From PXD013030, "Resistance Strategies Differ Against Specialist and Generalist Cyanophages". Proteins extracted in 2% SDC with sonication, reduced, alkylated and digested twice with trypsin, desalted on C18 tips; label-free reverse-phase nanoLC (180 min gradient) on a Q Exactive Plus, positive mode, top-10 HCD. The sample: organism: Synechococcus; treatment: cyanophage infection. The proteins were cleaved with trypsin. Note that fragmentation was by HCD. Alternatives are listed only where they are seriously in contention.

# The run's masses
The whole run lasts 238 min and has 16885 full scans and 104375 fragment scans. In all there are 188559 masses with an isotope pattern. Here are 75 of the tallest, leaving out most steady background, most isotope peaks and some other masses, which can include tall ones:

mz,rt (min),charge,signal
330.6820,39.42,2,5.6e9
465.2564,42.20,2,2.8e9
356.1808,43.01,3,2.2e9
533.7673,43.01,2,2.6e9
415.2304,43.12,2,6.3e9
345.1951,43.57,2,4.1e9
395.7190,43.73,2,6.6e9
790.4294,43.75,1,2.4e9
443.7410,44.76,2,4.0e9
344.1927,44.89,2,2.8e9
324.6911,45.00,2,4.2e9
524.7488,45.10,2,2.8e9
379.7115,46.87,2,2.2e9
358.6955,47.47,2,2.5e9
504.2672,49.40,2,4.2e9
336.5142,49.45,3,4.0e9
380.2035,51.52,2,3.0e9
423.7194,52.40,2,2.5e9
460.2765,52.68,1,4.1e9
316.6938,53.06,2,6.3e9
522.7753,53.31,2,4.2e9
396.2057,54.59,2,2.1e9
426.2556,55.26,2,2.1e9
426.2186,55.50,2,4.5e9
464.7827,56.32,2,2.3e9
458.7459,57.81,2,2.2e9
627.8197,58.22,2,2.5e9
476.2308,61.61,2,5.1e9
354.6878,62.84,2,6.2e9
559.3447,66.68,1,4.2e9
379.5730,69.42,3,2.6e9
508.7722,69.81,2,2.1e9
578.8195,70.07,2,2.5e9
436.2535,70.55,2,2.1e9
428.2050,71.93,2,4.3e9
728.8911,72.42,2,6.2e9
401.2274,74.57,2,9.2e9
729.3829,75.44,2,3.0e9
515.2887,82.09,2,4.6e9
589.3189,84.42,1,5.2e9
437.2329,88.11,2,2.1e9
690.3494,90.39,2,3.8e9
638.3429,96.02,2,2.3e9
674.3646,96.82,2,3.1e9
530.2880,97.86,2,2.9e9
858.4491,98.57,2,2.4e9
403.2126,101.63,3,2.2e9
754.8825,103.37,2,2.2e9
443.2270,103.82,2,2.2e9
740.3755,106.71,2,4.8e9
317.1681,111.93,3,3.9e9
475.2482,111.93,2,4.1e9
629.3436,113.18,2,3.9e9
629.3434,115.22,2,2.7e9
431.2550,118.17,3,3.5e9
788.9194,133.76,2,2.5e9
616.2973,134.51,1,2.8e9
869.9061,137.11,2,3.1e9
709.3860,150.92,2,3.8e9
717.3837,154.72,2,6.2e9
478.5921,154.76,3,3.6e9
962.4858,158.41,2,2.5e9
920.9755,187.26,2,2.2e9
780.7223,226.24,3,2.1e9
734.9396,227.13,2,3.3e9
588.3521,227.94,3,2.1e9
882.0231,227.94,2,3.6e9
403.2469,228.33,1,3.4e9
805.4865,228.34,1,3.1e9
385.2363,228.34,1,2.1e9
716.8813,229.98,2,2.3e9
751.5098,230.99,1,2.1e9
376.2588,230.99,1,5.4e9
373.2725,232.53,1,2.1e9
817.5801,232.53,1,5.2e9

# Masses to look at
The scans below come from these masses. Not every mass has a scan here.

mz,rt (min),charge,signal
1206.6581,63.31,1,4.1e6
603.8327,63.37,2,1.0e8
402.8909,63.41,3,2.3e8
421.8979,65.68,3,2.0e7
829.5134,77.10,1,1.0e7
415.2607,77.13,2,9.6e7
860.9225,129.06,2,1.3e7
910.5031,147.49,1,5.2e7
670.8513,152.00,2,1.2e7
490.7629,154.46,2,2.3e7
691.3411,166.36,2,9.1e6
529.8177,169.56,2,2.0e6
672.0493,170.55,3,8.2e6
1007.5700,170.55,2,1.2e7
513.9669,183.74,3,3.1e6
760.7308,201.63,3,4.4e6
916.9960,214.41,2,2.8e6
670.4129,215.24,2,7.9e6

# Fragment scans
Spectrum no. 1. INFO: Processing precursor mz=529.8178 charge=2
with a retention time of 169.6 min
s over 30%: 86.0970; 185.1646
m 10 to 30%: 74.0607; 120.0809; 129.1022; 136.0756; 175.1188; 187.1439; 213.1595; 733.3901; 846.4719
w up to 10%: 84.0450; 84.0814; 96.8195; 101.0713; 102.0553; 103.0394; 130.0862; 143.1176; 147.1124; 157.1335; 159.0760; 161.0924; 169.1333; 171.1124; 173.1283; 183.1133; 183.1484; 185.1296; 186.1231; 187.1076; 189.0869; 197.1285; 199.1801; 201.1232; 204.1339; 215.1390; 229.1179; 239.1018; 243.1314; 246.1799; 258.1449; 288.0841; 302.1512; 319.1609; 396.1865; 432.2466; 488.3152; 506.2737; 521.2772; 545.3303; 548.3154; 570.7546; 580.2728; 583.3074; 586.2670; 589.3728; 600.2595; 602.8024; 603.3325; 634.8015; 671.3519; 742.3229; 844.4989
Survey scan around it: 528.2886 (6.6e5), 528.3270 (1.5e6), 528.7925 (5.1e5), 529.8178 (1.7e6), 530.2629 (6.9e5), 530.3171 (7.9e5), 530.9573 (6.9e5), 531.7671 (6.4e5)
Ranked matches:
* VLIGMLLD(cam)K (65%)
* VLIGMLLDK(cam) (5%)
The doubt is over which residue is modified.
Peak identities, assuming the first: imm(L/I) at 86.10, a2 at 185.16, b2 at 213.16, y1-H2O at 129.10, y6 at 733.39, y7 at 846.47, imm(K-NH3) at 84.08, y1 at 147.11, y2 at 319.16, int. IG-CO at 143.12, y1-NH3 at 130.09, y3 at 432.25, int. IG at 171.11, y4 at 545.33, int. IGM at 302.15

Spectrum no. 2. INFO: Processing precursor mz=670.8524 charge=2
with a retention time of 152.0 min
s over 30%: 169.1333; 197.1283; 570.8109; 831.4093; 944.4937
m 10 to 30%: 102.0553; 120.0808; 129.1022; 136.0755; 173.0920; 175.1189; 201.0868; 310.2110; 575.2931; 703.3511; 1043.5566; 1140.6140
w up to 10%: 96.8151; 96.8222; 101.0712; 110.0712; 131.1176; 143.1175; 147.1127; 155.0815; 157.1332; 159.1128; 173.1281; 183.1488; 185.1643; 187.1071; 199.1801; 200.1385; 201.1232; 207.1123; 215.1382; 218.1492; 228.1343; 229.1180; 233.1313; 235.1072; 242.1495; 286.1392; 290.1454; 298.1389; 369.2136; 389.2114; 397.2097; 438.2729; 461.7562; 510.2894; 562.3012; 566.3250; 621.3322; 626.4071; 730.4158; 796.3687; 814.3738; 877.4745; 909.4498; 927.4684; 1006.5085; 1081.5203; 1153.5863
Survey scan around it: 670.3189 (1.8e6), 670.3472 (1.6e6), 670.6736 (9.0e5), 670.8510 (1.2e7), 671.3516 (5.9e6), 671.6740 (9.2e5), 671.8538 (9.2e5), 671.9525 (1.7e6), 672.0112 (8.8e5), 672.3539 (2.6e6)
Ranked matches:
* AEPVLQQWVDR (99%)
Peak identities: y9++ at 570.81, y7 at 944.49, int. PV-CO at 169.13, int. PV at 197.13, y6 at 831.41, y9 at 1140.61, a2 at 173.09, y5 at 703.35, y1 at 175.12, b2 at 201.09, y4 at 575.29, int. PVL at 310.21, y8 at 1043.56, imm(E) at 102.06, b3 at 298.14, int. LQ at 242.15, y2 at 290.15, y3 at 389.21, int. PVLQ at 438.27, y9-NH3++ at 562.30, imm(Q) at 101.07, b4 at 397.21, int. PVLQQ at 566.33, y7-NH3 at 927.47, b5 at 510.29, a4 at 369.21

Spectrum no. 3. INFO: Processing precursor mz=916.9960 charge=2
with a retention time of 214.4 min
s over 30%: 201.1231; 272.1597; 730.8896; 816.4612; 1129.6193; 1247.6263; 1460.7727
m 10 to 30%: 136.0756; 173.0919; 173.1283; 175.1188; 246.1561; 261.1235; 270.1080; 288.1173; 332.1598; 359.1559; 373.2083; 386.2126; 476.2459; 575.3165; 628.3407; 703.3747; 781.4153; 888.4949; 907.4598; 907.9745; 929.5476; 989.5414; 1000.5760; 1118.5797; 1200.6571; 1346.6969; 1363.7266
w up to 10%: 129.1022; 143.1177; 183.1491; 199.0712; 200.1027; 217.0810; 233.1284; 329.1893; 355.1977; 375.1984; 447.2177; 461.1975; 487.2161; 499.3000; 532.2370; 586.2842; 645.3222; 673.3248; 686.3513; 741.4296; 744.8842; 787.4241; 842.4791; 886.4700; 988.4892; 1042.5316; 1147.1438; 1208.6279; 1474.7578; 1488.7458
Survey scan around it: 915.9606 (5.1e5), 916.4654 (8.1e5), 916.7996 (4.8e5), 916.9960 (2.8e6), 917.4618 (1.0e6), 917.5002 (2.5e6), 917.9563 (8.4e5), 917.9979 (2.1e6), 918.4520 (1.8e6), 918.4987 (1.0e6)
Ranked matches:
* SLATPYAEALLQVTEAR (99%)
Peak identities: y13 at 1460.77, b2 at 201.12, b3 at 272.16, y13++ at 730.89, y7 at 816.46, y10 at 1129.62, y9 at 1000.58, y6 at 703.37, y11 at 1200.66, b4 at 373.21, y12-NH3 at 1346.70, a2 at 173.13, y8 at 929.55, y1 at 175.12, imm(Y) at 136.08, int. AT at 173.09, y5 at 575.32, y4 at 476.25, y14++ at 781.42, y12 at 1363.73, int. PY at 261.12, y2 at 246.16, int. PYA at 332.16, int. PY-CO at 233.13, b4-H2O at 355.20, int. PYAEAL at 645.32, int. PYAEA at 532.24, b7-H2O at 686.35, y3 at 375.20

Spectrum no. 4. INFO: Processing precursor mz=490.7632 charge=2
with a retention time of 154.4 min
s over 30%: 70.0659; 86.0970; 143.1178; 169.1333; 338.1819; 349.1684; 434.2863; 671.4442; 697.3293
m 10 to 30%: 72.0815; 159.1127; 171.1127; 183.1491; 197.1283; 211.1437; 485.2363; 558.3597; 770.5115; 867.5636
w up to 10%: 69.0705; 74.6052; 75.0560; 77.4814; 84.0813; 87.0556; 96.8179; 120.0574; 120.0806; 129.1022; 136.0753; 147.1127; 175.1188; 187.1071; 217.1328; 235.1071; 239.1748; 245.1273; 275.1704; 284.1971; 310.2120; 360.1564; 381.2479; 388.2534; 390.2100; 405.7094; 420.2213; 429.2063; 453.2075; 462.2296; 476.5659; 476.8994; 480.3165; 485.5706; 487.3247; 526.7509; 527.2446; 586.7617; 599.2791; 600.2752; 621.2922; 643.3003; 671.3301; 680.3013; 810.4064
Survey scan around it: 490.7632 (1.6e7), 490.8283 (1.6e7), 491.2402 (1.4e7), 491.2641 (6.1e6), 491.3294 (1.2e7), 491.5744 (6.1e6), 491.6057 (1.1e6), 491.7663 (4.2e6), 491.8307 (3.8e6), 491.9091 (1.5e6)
Ranked matches:
* GILPFDYR (99%)
Peak identities: imm(L/I) at 86.10, y5 at 697.33, y5++ at 349.17, imm(P) at 70.07, y2 at 338.18, a2 at 143.12, b2 at 171.11, y4 at 600.28, y1 at 175.12, y3 at 453.21, y6 at 810.41, b3 at 284.20, y6++ at 405.71, int. PFD at 360.16, int. PF-CO at 217.13, imm(F) at 120.08, b4 at 381.25, y5-NH3 at 680.30, imm(Y) at 136.08, int. PF at 245.13
Likely interfering peptide: IPVLAVIGAK [z=2] - y1 at 147.11, b2 at 211.14, y3 at 275.17, b3 at 310.21, y4 at 388.25, y5 at 487.32, y6 at 558.36, y7 at 671.44, y8 at 770.51, y9 at 867.56

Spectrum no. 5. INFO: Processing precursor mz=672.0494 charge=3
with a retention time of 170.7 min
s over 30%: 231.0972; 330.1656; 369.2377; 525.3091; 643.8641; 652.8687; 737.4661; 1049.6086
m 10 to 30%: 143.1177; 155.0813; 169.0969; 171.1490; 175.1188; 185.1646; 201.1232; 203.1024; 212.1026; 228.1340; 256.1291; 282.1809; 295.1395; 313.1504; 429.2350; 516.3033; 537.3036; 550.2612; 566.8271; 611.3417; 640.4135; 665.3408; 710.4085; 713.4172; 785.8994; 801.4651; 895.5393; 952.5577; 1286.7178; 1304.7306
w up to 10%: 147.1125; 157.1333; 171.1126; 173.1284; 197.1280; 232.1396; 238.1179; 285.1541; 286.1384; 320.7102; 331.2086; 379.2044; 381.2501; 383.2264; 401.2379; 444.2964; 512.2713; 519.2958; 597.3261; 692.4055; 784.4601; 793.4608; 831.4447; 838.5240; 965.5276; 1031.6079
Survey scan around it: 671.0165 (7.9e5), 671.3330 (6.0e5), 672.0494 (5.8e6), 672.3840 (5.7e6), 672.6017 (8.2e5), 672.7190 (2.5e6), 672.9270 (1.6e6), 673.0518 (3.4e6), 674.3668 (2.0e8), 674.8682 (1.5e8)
Ranked matches:
* TEVVPALPGTPGGTPPVIVGR (99%)
Peak identities: y7 at 737.47, b3 at 330.17, b2 at 231.10, y11 at 1049.61, y7++ at 369.24, y11++ at 525.31, y14++ at 652.87, y14-H2O++ at 643.86, int. PAL at 282.18, int. PA at 169.10, int. PGT at 256.13, y6 at 640.41, b7 at 710.41, y10 at 952.56, a2 at 203.10, int. PG at 155.08, int. GTPG at 313.15, y12-H2O++ at 566.83, b4 at 429.24, y14 at 1304.73, y1 at 175.12, y11-H2O++ at 516.30, y9 at 895.54, int. PALPGT at 537.30, int. PGG at 212.10, y14-H2O at 1286.72, int. VP at 197.13, y6++ at 320.71, b10 at 965.53, int. PGT-H2O at 238.12, a4 at 401.24, y2 at 232.14, y11-H2O at 1031.61, b6 at 597.33, y4 at 444.30, y3 at 331.21, int. VPAL at 381.25, y17++ at 793.46

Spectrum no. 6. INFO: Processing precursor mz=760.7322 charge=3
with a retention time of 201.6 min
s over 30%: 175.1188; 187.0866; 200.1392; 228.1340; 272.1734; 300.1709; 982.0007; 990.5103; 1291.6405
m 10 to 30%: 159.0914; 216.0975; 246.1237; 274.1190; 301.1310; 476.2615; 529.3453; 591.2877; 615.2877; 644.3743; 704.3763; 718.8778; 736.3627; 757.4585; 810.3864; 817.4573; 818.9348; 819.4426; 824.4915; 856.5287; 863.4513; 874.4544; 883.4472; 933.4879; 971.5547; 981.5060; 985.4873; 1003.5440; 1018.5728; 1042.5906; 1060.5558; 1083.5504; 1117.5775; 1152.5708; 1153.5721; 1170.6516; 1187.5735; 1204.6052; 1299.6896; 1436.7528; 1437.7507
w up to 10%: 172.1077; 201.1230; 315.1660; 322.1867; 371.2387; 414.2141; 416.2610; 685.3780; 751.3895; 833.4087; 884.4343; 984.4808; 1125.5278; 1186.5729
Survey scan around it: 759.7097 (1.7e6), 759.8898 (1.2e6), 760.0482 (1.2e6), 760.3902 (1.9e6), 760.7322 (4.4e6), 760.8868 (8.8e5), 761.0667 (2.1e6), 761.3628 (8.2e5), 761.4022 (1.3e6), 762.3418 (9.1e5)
Ranked matches:
* LWNTQSLHEQADVLDLLQR with an M+1 precursor (99%)
Peak identities: y17++ at 990.51, a2 at 272.17, b2 at 300.17, y17-NH3++ at 982.00, y1 at 175.12, y5 at 644.37, y4 at 529.35, y8 at 971.55, imm(W) at 159.09, y6 at 757.46, y16++ at 933.49, y9 at 1042.59, y12++ at 718.88, y18++ at 1083.55, y17-H2O++ at 981.51, y14++ isotope at 819.44, y11 at 1299.69, y7 at 856.53, y15-NH3++ at 874.45, y14++ at 818.93, y10 at 1170.65, int. NT at 216.10, int. WN at 301.13, y12 isotope at 1437.75, y12 at 1436.75, y3 at 416.26, int. SL at 201.12, b3 at 414.21

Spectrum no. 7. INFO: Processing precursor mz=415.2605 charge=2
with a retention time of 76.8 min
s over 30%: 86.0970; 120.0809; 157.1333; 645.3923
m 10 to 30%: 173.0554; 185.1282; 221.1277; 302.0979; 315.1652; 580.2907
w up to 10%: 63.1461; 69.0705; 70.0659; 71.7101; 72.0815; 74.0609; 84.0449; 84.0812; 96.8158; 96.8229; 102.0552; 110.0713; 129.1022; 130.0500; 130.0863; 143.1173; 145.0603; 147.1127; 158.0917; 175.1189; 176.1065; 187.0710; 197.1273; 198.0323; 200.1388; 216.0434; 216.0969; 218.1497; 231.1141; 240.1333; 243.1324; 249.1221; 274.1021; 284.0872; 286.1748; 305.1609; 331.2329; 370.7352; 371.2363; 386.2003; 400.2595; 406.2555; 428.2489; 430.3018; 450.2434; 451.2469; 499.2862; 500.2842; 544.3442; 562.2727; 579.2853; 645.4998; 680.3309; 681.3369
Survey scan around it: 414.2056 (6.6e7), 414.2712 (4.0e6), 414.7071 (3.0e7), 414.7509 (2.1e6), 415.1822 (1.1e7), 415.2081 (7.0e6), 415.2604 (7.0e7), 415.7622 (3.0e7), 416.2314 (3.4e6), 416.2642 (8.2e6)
Ranked matches:
* AITNVLAK (99%)
Peak identities: a2 at 157.13, imm(L/I) at 86.10, y6 at 645.39, b2 at 185.13, int. TNV at 315.17, int. TN at 216.10, y3 at 331.23, y2 at 218.15, y1 at 147.11, y1-H2O at 129.10, p-H2O++ at 406.26, y5 at 544.34, int. ITNV at 428.25, y4 at 430.30, imm(V) at 72.08, b5 at 499.29, imm(K-NH3) at 84.08, y1-NH3 at 130.09, y7-H2O++ at 370.74, imm(T) at 74.06, y2-H2O at 200.14, b3 at 286.17

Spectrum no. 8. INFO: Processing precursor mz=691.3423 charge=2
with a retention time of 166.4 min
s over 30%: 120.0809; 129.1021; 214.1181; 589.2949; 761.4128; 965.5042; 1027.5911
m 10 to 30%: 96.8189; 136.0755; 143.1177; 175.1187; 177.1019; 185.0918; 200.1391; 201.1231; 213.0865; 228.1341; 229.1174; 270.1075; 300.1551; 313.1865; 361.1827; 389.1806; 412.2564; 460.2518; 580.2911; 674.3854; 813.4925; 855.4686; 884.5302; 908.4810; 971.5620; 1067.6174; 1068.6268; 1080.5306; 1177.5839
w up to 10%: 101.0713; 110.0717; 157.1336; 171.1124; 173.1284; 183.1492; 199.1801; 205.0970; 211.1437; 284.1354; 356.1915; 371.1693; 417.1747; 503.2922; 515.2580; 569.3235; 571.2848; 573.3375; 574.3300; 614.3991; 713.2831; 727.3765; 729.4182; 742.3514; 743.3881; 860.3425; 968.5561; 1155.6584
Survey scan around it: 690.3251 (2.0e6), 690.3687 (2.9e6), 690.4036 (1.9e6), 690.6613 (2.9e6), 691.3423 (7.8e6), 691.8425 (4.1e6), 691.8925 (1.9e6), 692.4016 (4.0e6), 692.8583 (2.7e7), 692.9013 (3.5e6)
Ranked matches:
* GFPDGFSTIVGER (99%)
Peak identities: y11++ at 589.29, imm(F) at 120.08, y7 at 761.41, y9 at 965.50, a2 at 177.10, int. PD at 213.09, y10 at 1080.53, y11 at 1177.58, y1 at 175.12, y3 at 361.18, y6 at 674.39, a4 at 389.18, y4 at 460.25, int. PDG at 270.11, y11-H2O++ at 580.29, int. PD-CO at 185.09, y8 at 908.48, y5 at 573.34, b4 at 417.17, b3-H2O at 284.14, b2 at 205.10

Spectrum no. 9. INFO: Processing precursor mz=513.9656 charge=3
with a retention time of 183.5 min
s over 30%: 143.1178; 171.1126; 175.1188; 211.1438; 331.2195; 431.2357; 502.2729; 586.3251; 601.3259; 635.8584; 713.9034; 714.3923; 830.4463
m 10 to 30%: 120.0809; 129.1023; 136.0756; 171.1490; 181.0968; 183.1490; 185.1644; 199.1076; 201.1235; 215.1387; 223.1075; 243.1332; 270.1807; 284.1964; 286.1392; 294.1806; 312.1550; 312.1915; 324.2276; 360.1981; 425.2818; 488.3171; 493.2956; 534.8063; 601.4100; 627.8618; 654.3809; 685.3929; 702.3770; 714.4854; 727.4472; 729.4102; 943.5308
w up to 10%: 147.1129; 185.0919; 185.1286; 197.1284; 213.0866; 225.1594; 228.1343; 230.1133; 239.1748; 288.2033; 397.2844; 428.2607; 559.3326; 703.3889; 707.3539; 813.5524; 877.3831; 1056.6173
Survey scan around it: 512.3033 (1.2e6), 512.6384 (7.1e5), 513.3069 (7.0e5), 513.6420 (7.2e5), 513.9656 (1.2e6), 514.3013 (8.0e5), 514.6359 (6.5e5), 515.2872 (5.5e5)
Ranked matches:
* LGVVGEVIVDIDRR (99%)
Peak identities: y10++ at 586.33, y11++ at 635.86, y13++ at 713.90, b2 at 171.11, a2 at 143.12, y1 at 175.12, y2 at 331.22, y12++ at 685.39, b3 at 270.18, int. VGE at 286.14, y8++ at 493.30, b7 at 654.38, y4 at 559.33
Likely interfering peptide: AVIPTIITQVAAGQR [z=3] - b3 at 284.20, y3 at 360.20, y4 at 431.24, y5 at 502.27, y8 at 830.45, y9 at 943.53, y10 at 1056.62

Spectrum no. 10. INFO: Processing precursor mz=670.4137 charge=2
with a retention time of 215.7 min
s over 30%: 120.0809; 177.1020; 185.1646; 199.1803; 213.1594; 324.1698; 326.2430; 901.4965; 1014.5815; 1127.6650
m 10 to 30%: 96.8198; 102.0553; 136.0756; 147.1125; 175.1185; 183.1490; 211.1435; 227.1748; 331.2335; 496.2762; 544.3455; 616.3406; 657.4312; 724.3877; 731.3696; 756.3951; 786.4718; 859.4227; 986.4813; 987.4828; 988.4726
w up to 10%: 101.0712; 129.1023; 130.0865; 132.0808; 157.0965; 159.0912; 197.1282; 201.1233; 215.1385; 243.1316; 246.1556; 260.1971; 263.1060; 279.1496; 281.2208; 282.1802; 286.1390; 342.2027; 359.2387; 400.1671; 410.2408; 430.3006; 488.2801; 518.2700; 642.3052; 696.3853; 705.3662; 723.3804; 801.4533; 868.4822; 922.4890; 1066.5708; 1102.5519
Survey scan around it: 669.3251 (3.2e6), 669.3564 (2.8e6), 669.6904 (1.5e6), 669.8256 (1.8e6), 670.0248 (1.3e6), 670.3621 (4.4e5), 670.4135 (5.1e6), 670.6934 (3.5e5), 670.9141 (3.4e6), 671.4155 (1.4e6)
Ranked matches:
* LVLLDELNVALK (99%)
Peak identities: b2 at 213.16, a2 at 185.16, y8 at 901.50, y10 at 1127.67, y9 at 1014.58, b3 at 326.24, int. LL-CO at 199.18, int. LL at 227.17, y7 at 786.47, y3 at 331.23, y1 at 147.11, y5 at 544.35, y6 at 657.43, imm(E) at 102.06, int. LLD at 342.20, y2 at 260.20, y1-H2O at 129.10, int. EL-CO at 215.14, y1-NH3 at 130.09, y4 at 430.30, int. EL at 243.13
Likely interfering peptide: VGEPLPLAQLEQDGAELAR [z=3] - b2 at 157.10, y1 at 175.12, y2 at 246.16, b3 at 286.14, y3 at 359.24, y4 at 488.28, b5 at 496.28, y6 at 616.34, y7 at 731.37, y8 at 859.42, y9 at 988.47

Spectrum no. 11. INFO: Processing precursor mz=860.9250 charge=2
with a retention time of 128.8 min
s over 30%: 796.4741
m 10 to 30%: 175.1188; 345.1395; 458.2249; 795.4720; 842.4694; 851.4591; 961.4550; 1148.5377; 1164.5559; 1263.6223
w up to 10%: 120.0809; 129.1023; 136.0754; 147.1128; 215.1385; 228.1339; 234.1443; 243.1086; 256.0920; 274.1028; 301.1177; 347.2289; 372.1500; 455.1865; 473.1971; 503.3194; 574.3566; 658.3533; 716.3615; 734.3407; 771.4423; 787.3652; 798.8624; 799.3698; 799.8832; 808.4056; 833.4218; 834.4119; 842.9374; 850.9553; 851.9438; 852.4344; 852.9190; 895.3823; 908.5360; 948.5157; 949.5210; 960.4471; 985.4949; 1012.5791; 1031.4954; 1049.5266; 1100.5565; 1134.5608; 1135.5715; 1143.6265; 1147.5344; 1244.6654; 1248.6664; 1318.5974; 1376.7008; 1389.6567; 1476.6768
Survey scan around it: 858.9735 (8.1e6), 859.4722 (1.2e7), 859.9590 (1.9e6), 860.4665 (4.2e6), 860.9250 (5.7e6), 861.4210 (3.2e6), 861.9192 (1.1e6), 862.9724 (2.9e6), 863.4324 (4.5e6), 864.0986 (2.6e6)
Ranked matches:
* DSAALVDEM(ox)QAAGVISK (99%)
Peak identities: y11 at 1164.56, b4 at 345.14, y12 at 1263.62, y11-NH3 isotope at 1148.54, b5 at 458.22, y11-NH3 at 1147.53, b3 at 274.10, y3 at 347.23, y2 at 234.14, b3-H2O at 256.09, y1-H2O at 129.10, y5 at 503.32, y1 at 147.11, y11-CH4SO at 1100.56, y10 at 1049.53, int. AGV at 228.13, y6 at 574.36, y13 at 1376.70

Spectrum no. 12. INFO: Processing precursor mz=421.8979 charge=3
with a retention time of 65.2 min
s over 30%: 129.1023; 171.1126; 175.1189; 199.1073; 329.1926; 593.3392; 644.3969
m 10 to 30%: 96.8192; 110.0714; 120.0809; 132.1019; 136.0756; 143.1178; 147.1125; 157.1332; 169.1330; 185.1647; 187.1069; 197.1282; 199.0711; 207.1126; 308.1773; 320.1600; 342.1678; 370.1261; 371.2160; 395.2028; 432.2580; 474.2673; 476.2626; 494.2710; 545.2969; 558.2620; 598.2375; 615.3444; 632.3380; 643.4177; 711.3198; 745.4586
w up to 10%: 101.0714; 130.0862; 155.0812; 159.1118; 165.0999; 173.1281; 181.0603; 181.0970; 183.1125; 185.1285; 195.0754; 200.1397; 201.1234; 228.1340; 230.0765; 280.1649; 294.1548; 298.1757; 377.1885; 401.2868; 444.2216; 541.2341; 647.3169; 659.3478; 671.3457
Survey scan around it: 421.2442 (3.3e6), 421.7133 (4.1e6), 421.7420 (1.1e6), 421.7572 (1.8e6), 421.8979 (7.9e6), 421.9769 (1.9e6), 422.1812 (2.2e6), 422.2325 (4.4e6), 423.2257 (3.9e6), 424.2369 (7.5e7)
Ranked matches:
* (cam)-VHTVVINDPGR (65%)
* VH(cam)TVVINDPGR (10%)
The doubt is over which residue is modified.
Peak identities, assuming the first: y3 at 329.19, y1 at 175.12, b5 at 593.34, a1 at 129.10, y5 at 558.26, b4 at 494.27, b4-H2O at 476.26, p++ at 632.34, b3 at 395.20, imm(H) at 110.07, b2 at 294.15, b3-H2O at 377.19, y4 at 444.22, y3++ at 165.10, y5-NH3 at 541.23, y6 at 671.35

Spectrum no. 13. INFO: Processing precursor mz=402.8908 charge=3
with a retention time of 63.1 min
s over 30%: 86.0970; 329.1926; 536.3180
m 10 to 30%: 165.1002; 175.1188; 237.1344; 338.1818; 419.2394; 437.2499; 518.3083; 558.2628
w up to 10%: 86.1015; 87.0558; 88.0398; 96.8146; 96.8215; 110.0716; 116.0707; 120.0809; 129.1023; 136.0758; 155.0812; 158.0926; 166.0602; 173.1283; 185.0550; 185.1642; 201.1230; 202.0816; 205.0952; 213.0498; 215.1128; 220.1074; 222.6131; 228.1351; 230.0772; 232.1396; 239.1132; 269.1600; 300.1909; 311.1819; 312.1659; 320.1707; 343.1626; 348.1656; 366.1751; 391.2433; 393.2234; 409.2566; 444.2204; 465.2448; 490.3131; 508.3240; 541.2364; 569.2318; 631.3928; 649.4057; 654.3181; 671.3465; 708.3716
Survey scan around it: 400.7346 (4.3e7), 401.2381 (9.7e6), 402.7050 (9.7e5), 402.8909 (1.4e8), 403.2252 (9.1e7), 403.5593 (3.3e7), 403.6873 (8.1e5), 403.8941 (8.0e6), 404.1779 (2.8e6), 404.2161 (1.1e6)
Ranked matches:
* VHTVVINDPGR (99%)
Peak identities: y3 at 329.19, imm(L/I) at 86.10, b5 at 536.32, y5 at 558.26, b4 at 437.25, y1 at 175.12, b2 at 237.13, b4-H2O at 419.24, y3++ at 165.10, b5-H2O at 518.31, b3 at 338.18, y2 at 232.14, imm(N) at 87.06, y4 at 444.22, y5-NH3 at 541.24, b3-H2O at 320.17, y3-NH3 at 312.17, b6 at 649.41, a5 at 508.32, int. ND at 230.08, imm(H) at 110.07, y6-NH3 at 654.32, int. TV at 201.12, y1-NH3 at 158.09, int. IN at 228.14, int. HT at 239.11, int. ND-CO at 202.08, b6-H2O at 631.39, y3-H2O at 311.18, int. TVV at 300.19, int. PG at 155.08, a4 at 409.26, int. TV-CO at 173.13, y4++ at 222.61, y6 at 671.35, y2-NH3 at 215.11, int. IND at 343.16, imm(D) at 88.04

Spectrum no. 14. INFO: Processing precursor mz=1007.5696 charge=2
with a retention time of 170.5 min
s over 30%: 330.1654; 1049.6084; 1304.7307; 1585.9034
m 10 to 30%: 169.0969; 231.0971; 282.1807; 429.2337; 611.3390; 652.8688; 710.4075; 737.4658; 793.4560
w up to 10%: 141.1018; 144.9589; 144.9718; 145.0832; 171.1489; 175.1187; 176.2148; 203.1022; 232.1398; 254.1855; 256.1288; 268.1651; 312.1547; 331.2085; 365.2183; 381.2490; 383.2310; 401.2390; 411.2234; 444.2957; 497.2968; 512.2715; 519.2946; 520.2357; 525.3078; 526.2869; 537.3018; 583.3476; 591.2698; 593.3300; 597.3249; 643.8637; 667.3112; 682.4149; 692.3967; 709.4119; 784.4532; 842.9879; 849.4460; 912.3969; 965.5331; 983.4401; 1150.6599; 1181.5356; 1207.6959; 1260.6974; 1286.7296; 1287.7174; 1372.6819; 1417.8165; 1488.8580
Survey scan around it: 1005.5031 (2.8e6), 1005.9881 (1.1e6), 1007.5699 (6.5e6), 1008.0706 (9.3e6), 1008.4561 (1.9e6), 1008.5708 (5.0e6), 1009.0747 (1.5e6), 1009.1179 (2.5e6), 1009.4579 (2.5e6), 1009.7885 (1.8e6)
Same neutral mass as scan 5, in a different charge state and at about the same time. Recurring here: that scan's y3, y4, y7, y11, y11++, y14, y14++ and y17++.
Ranked matches:
* TEVVPALPGTPGGTPPVIVGR (99%)
Peak identities: y14 at 1304.73, b3 at 330.17, y17 at 1585.90, y11 at 1049.61, y14++ at 652.87, y17++ at 793.46, b2 at 231.10, b7 at 710.41, b4 at 429.23, int. PAL at 282.18, y7 at 737.47, int. PA at 169.10, int. PALPGT at 537.30, y15++ at 709.41, b7-H2O at 692.40, y14-H2O++ at 643.86, b6 at 597.32, a4 at 401.24, a7 at 682.41, y11++ at 525.31, y2 at 232.14, y15 at 1417.82, y18++ at 842.99, b10 at 965.53, y1 at 175.12, y17-H2O++ at 784.45, int. PGT at 256.13, y3 at 331.21, int. VPAL at 381.25, a2 at 203.10, b4-H2O at 411.22, int. VPA at 268.17, y12 at 1150.66, y16 at 1488.86, b5 at 526.29, y4 at 444.30, y14-H2O at 1286.73, int. PA-CO at 141.10, b3-H2O at 312.15

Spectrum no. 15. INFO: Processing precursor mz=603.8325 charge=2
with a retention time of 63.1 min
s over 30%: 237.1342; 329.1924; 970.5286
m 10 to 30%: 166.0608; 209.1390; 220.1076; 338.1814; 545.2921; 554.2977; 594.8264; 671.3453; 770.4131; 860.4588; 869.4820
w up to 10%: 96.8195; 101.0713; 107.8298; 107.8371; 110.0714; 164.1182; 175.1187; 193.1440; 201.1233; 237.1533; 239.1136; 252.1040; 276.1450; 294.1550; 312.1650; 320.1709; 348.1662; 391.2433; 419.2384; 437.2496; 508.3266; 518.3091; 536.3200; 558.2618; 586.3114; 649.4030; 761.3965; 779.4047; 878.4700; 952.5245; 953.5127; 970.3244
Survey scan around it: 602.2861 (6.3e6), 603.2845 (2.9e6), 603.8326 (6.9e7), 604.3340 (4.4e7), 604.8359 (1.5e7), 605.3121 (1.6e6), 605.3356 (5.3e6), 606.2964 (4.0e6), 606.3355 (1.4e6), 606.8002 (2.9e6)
The same neutral mass as scan 13, in a different charge state and at about the same time. Recurring here: scan 13's b3, b4, b5, b6, y1, y3, y5 and y6.
Ranked matches:
* VHTVVINDPGR (99%)
Peak identities: y3 at 329.19, b2 at 237.13, y9 at 970.53, p-H2O++ at 594.83, y8 at 869.48, b3 at 338.18, y7 at 770.41, y10++ at 554.30, y10-H2O++ at 545.29, y6 at 671.35, b8-H2O at 860.46, a2 at 209.14, y9-H2O at 952.52, imm(H) at 110.07, b3-H2O at 320.17, b4 at 437.25, b4-H2O at 419.24, int. HT at 239.11, b8 at 878.47, y1 at 175.12, b5 at 536.32, y5 at 558.26, b5-H2O at 518.31, y3-NH3 at 312.17, b6 at 649.40, a5 at 508.33, int. TV at 201.12

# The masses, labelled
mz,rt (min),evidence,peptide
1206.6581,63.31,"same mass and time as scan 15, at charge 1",VHTVVINDPGR
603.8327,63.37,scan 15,VHTVVINDPGR
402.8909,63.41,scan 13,VHTVVINDPGR
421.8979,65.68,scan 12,(cam)-VHTVVINDPGR (uncertain)
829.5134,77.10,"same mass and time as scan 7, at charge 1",AITNVLAK
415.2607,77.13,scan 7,AITNVLAK
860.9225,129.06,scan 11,DSAALVDEM(ox)QAAGVISK
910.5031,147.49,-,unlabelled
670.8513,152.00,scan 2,AEPVLQQWVDR
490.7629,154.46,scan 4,GILPFDYR
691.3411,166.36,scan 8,GFPDGFSTIVGER
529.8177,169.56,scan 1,VLIGMLLD(cam)K (uncertain)
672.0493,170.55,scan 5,TEVVPALPGTPGGTPPVIVGR
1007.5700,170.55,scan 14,TEVVPALPGTPGGTPPVIVGR
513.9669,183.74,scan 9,LGVVGEVIVDIDRR
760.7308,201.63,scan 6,LWNTQSLHEQADVLDLLQR with an M+1 precursor
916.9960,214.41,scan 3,SLATPYAEALLQVTEAR
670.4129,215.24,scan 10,LVLLDELNVALK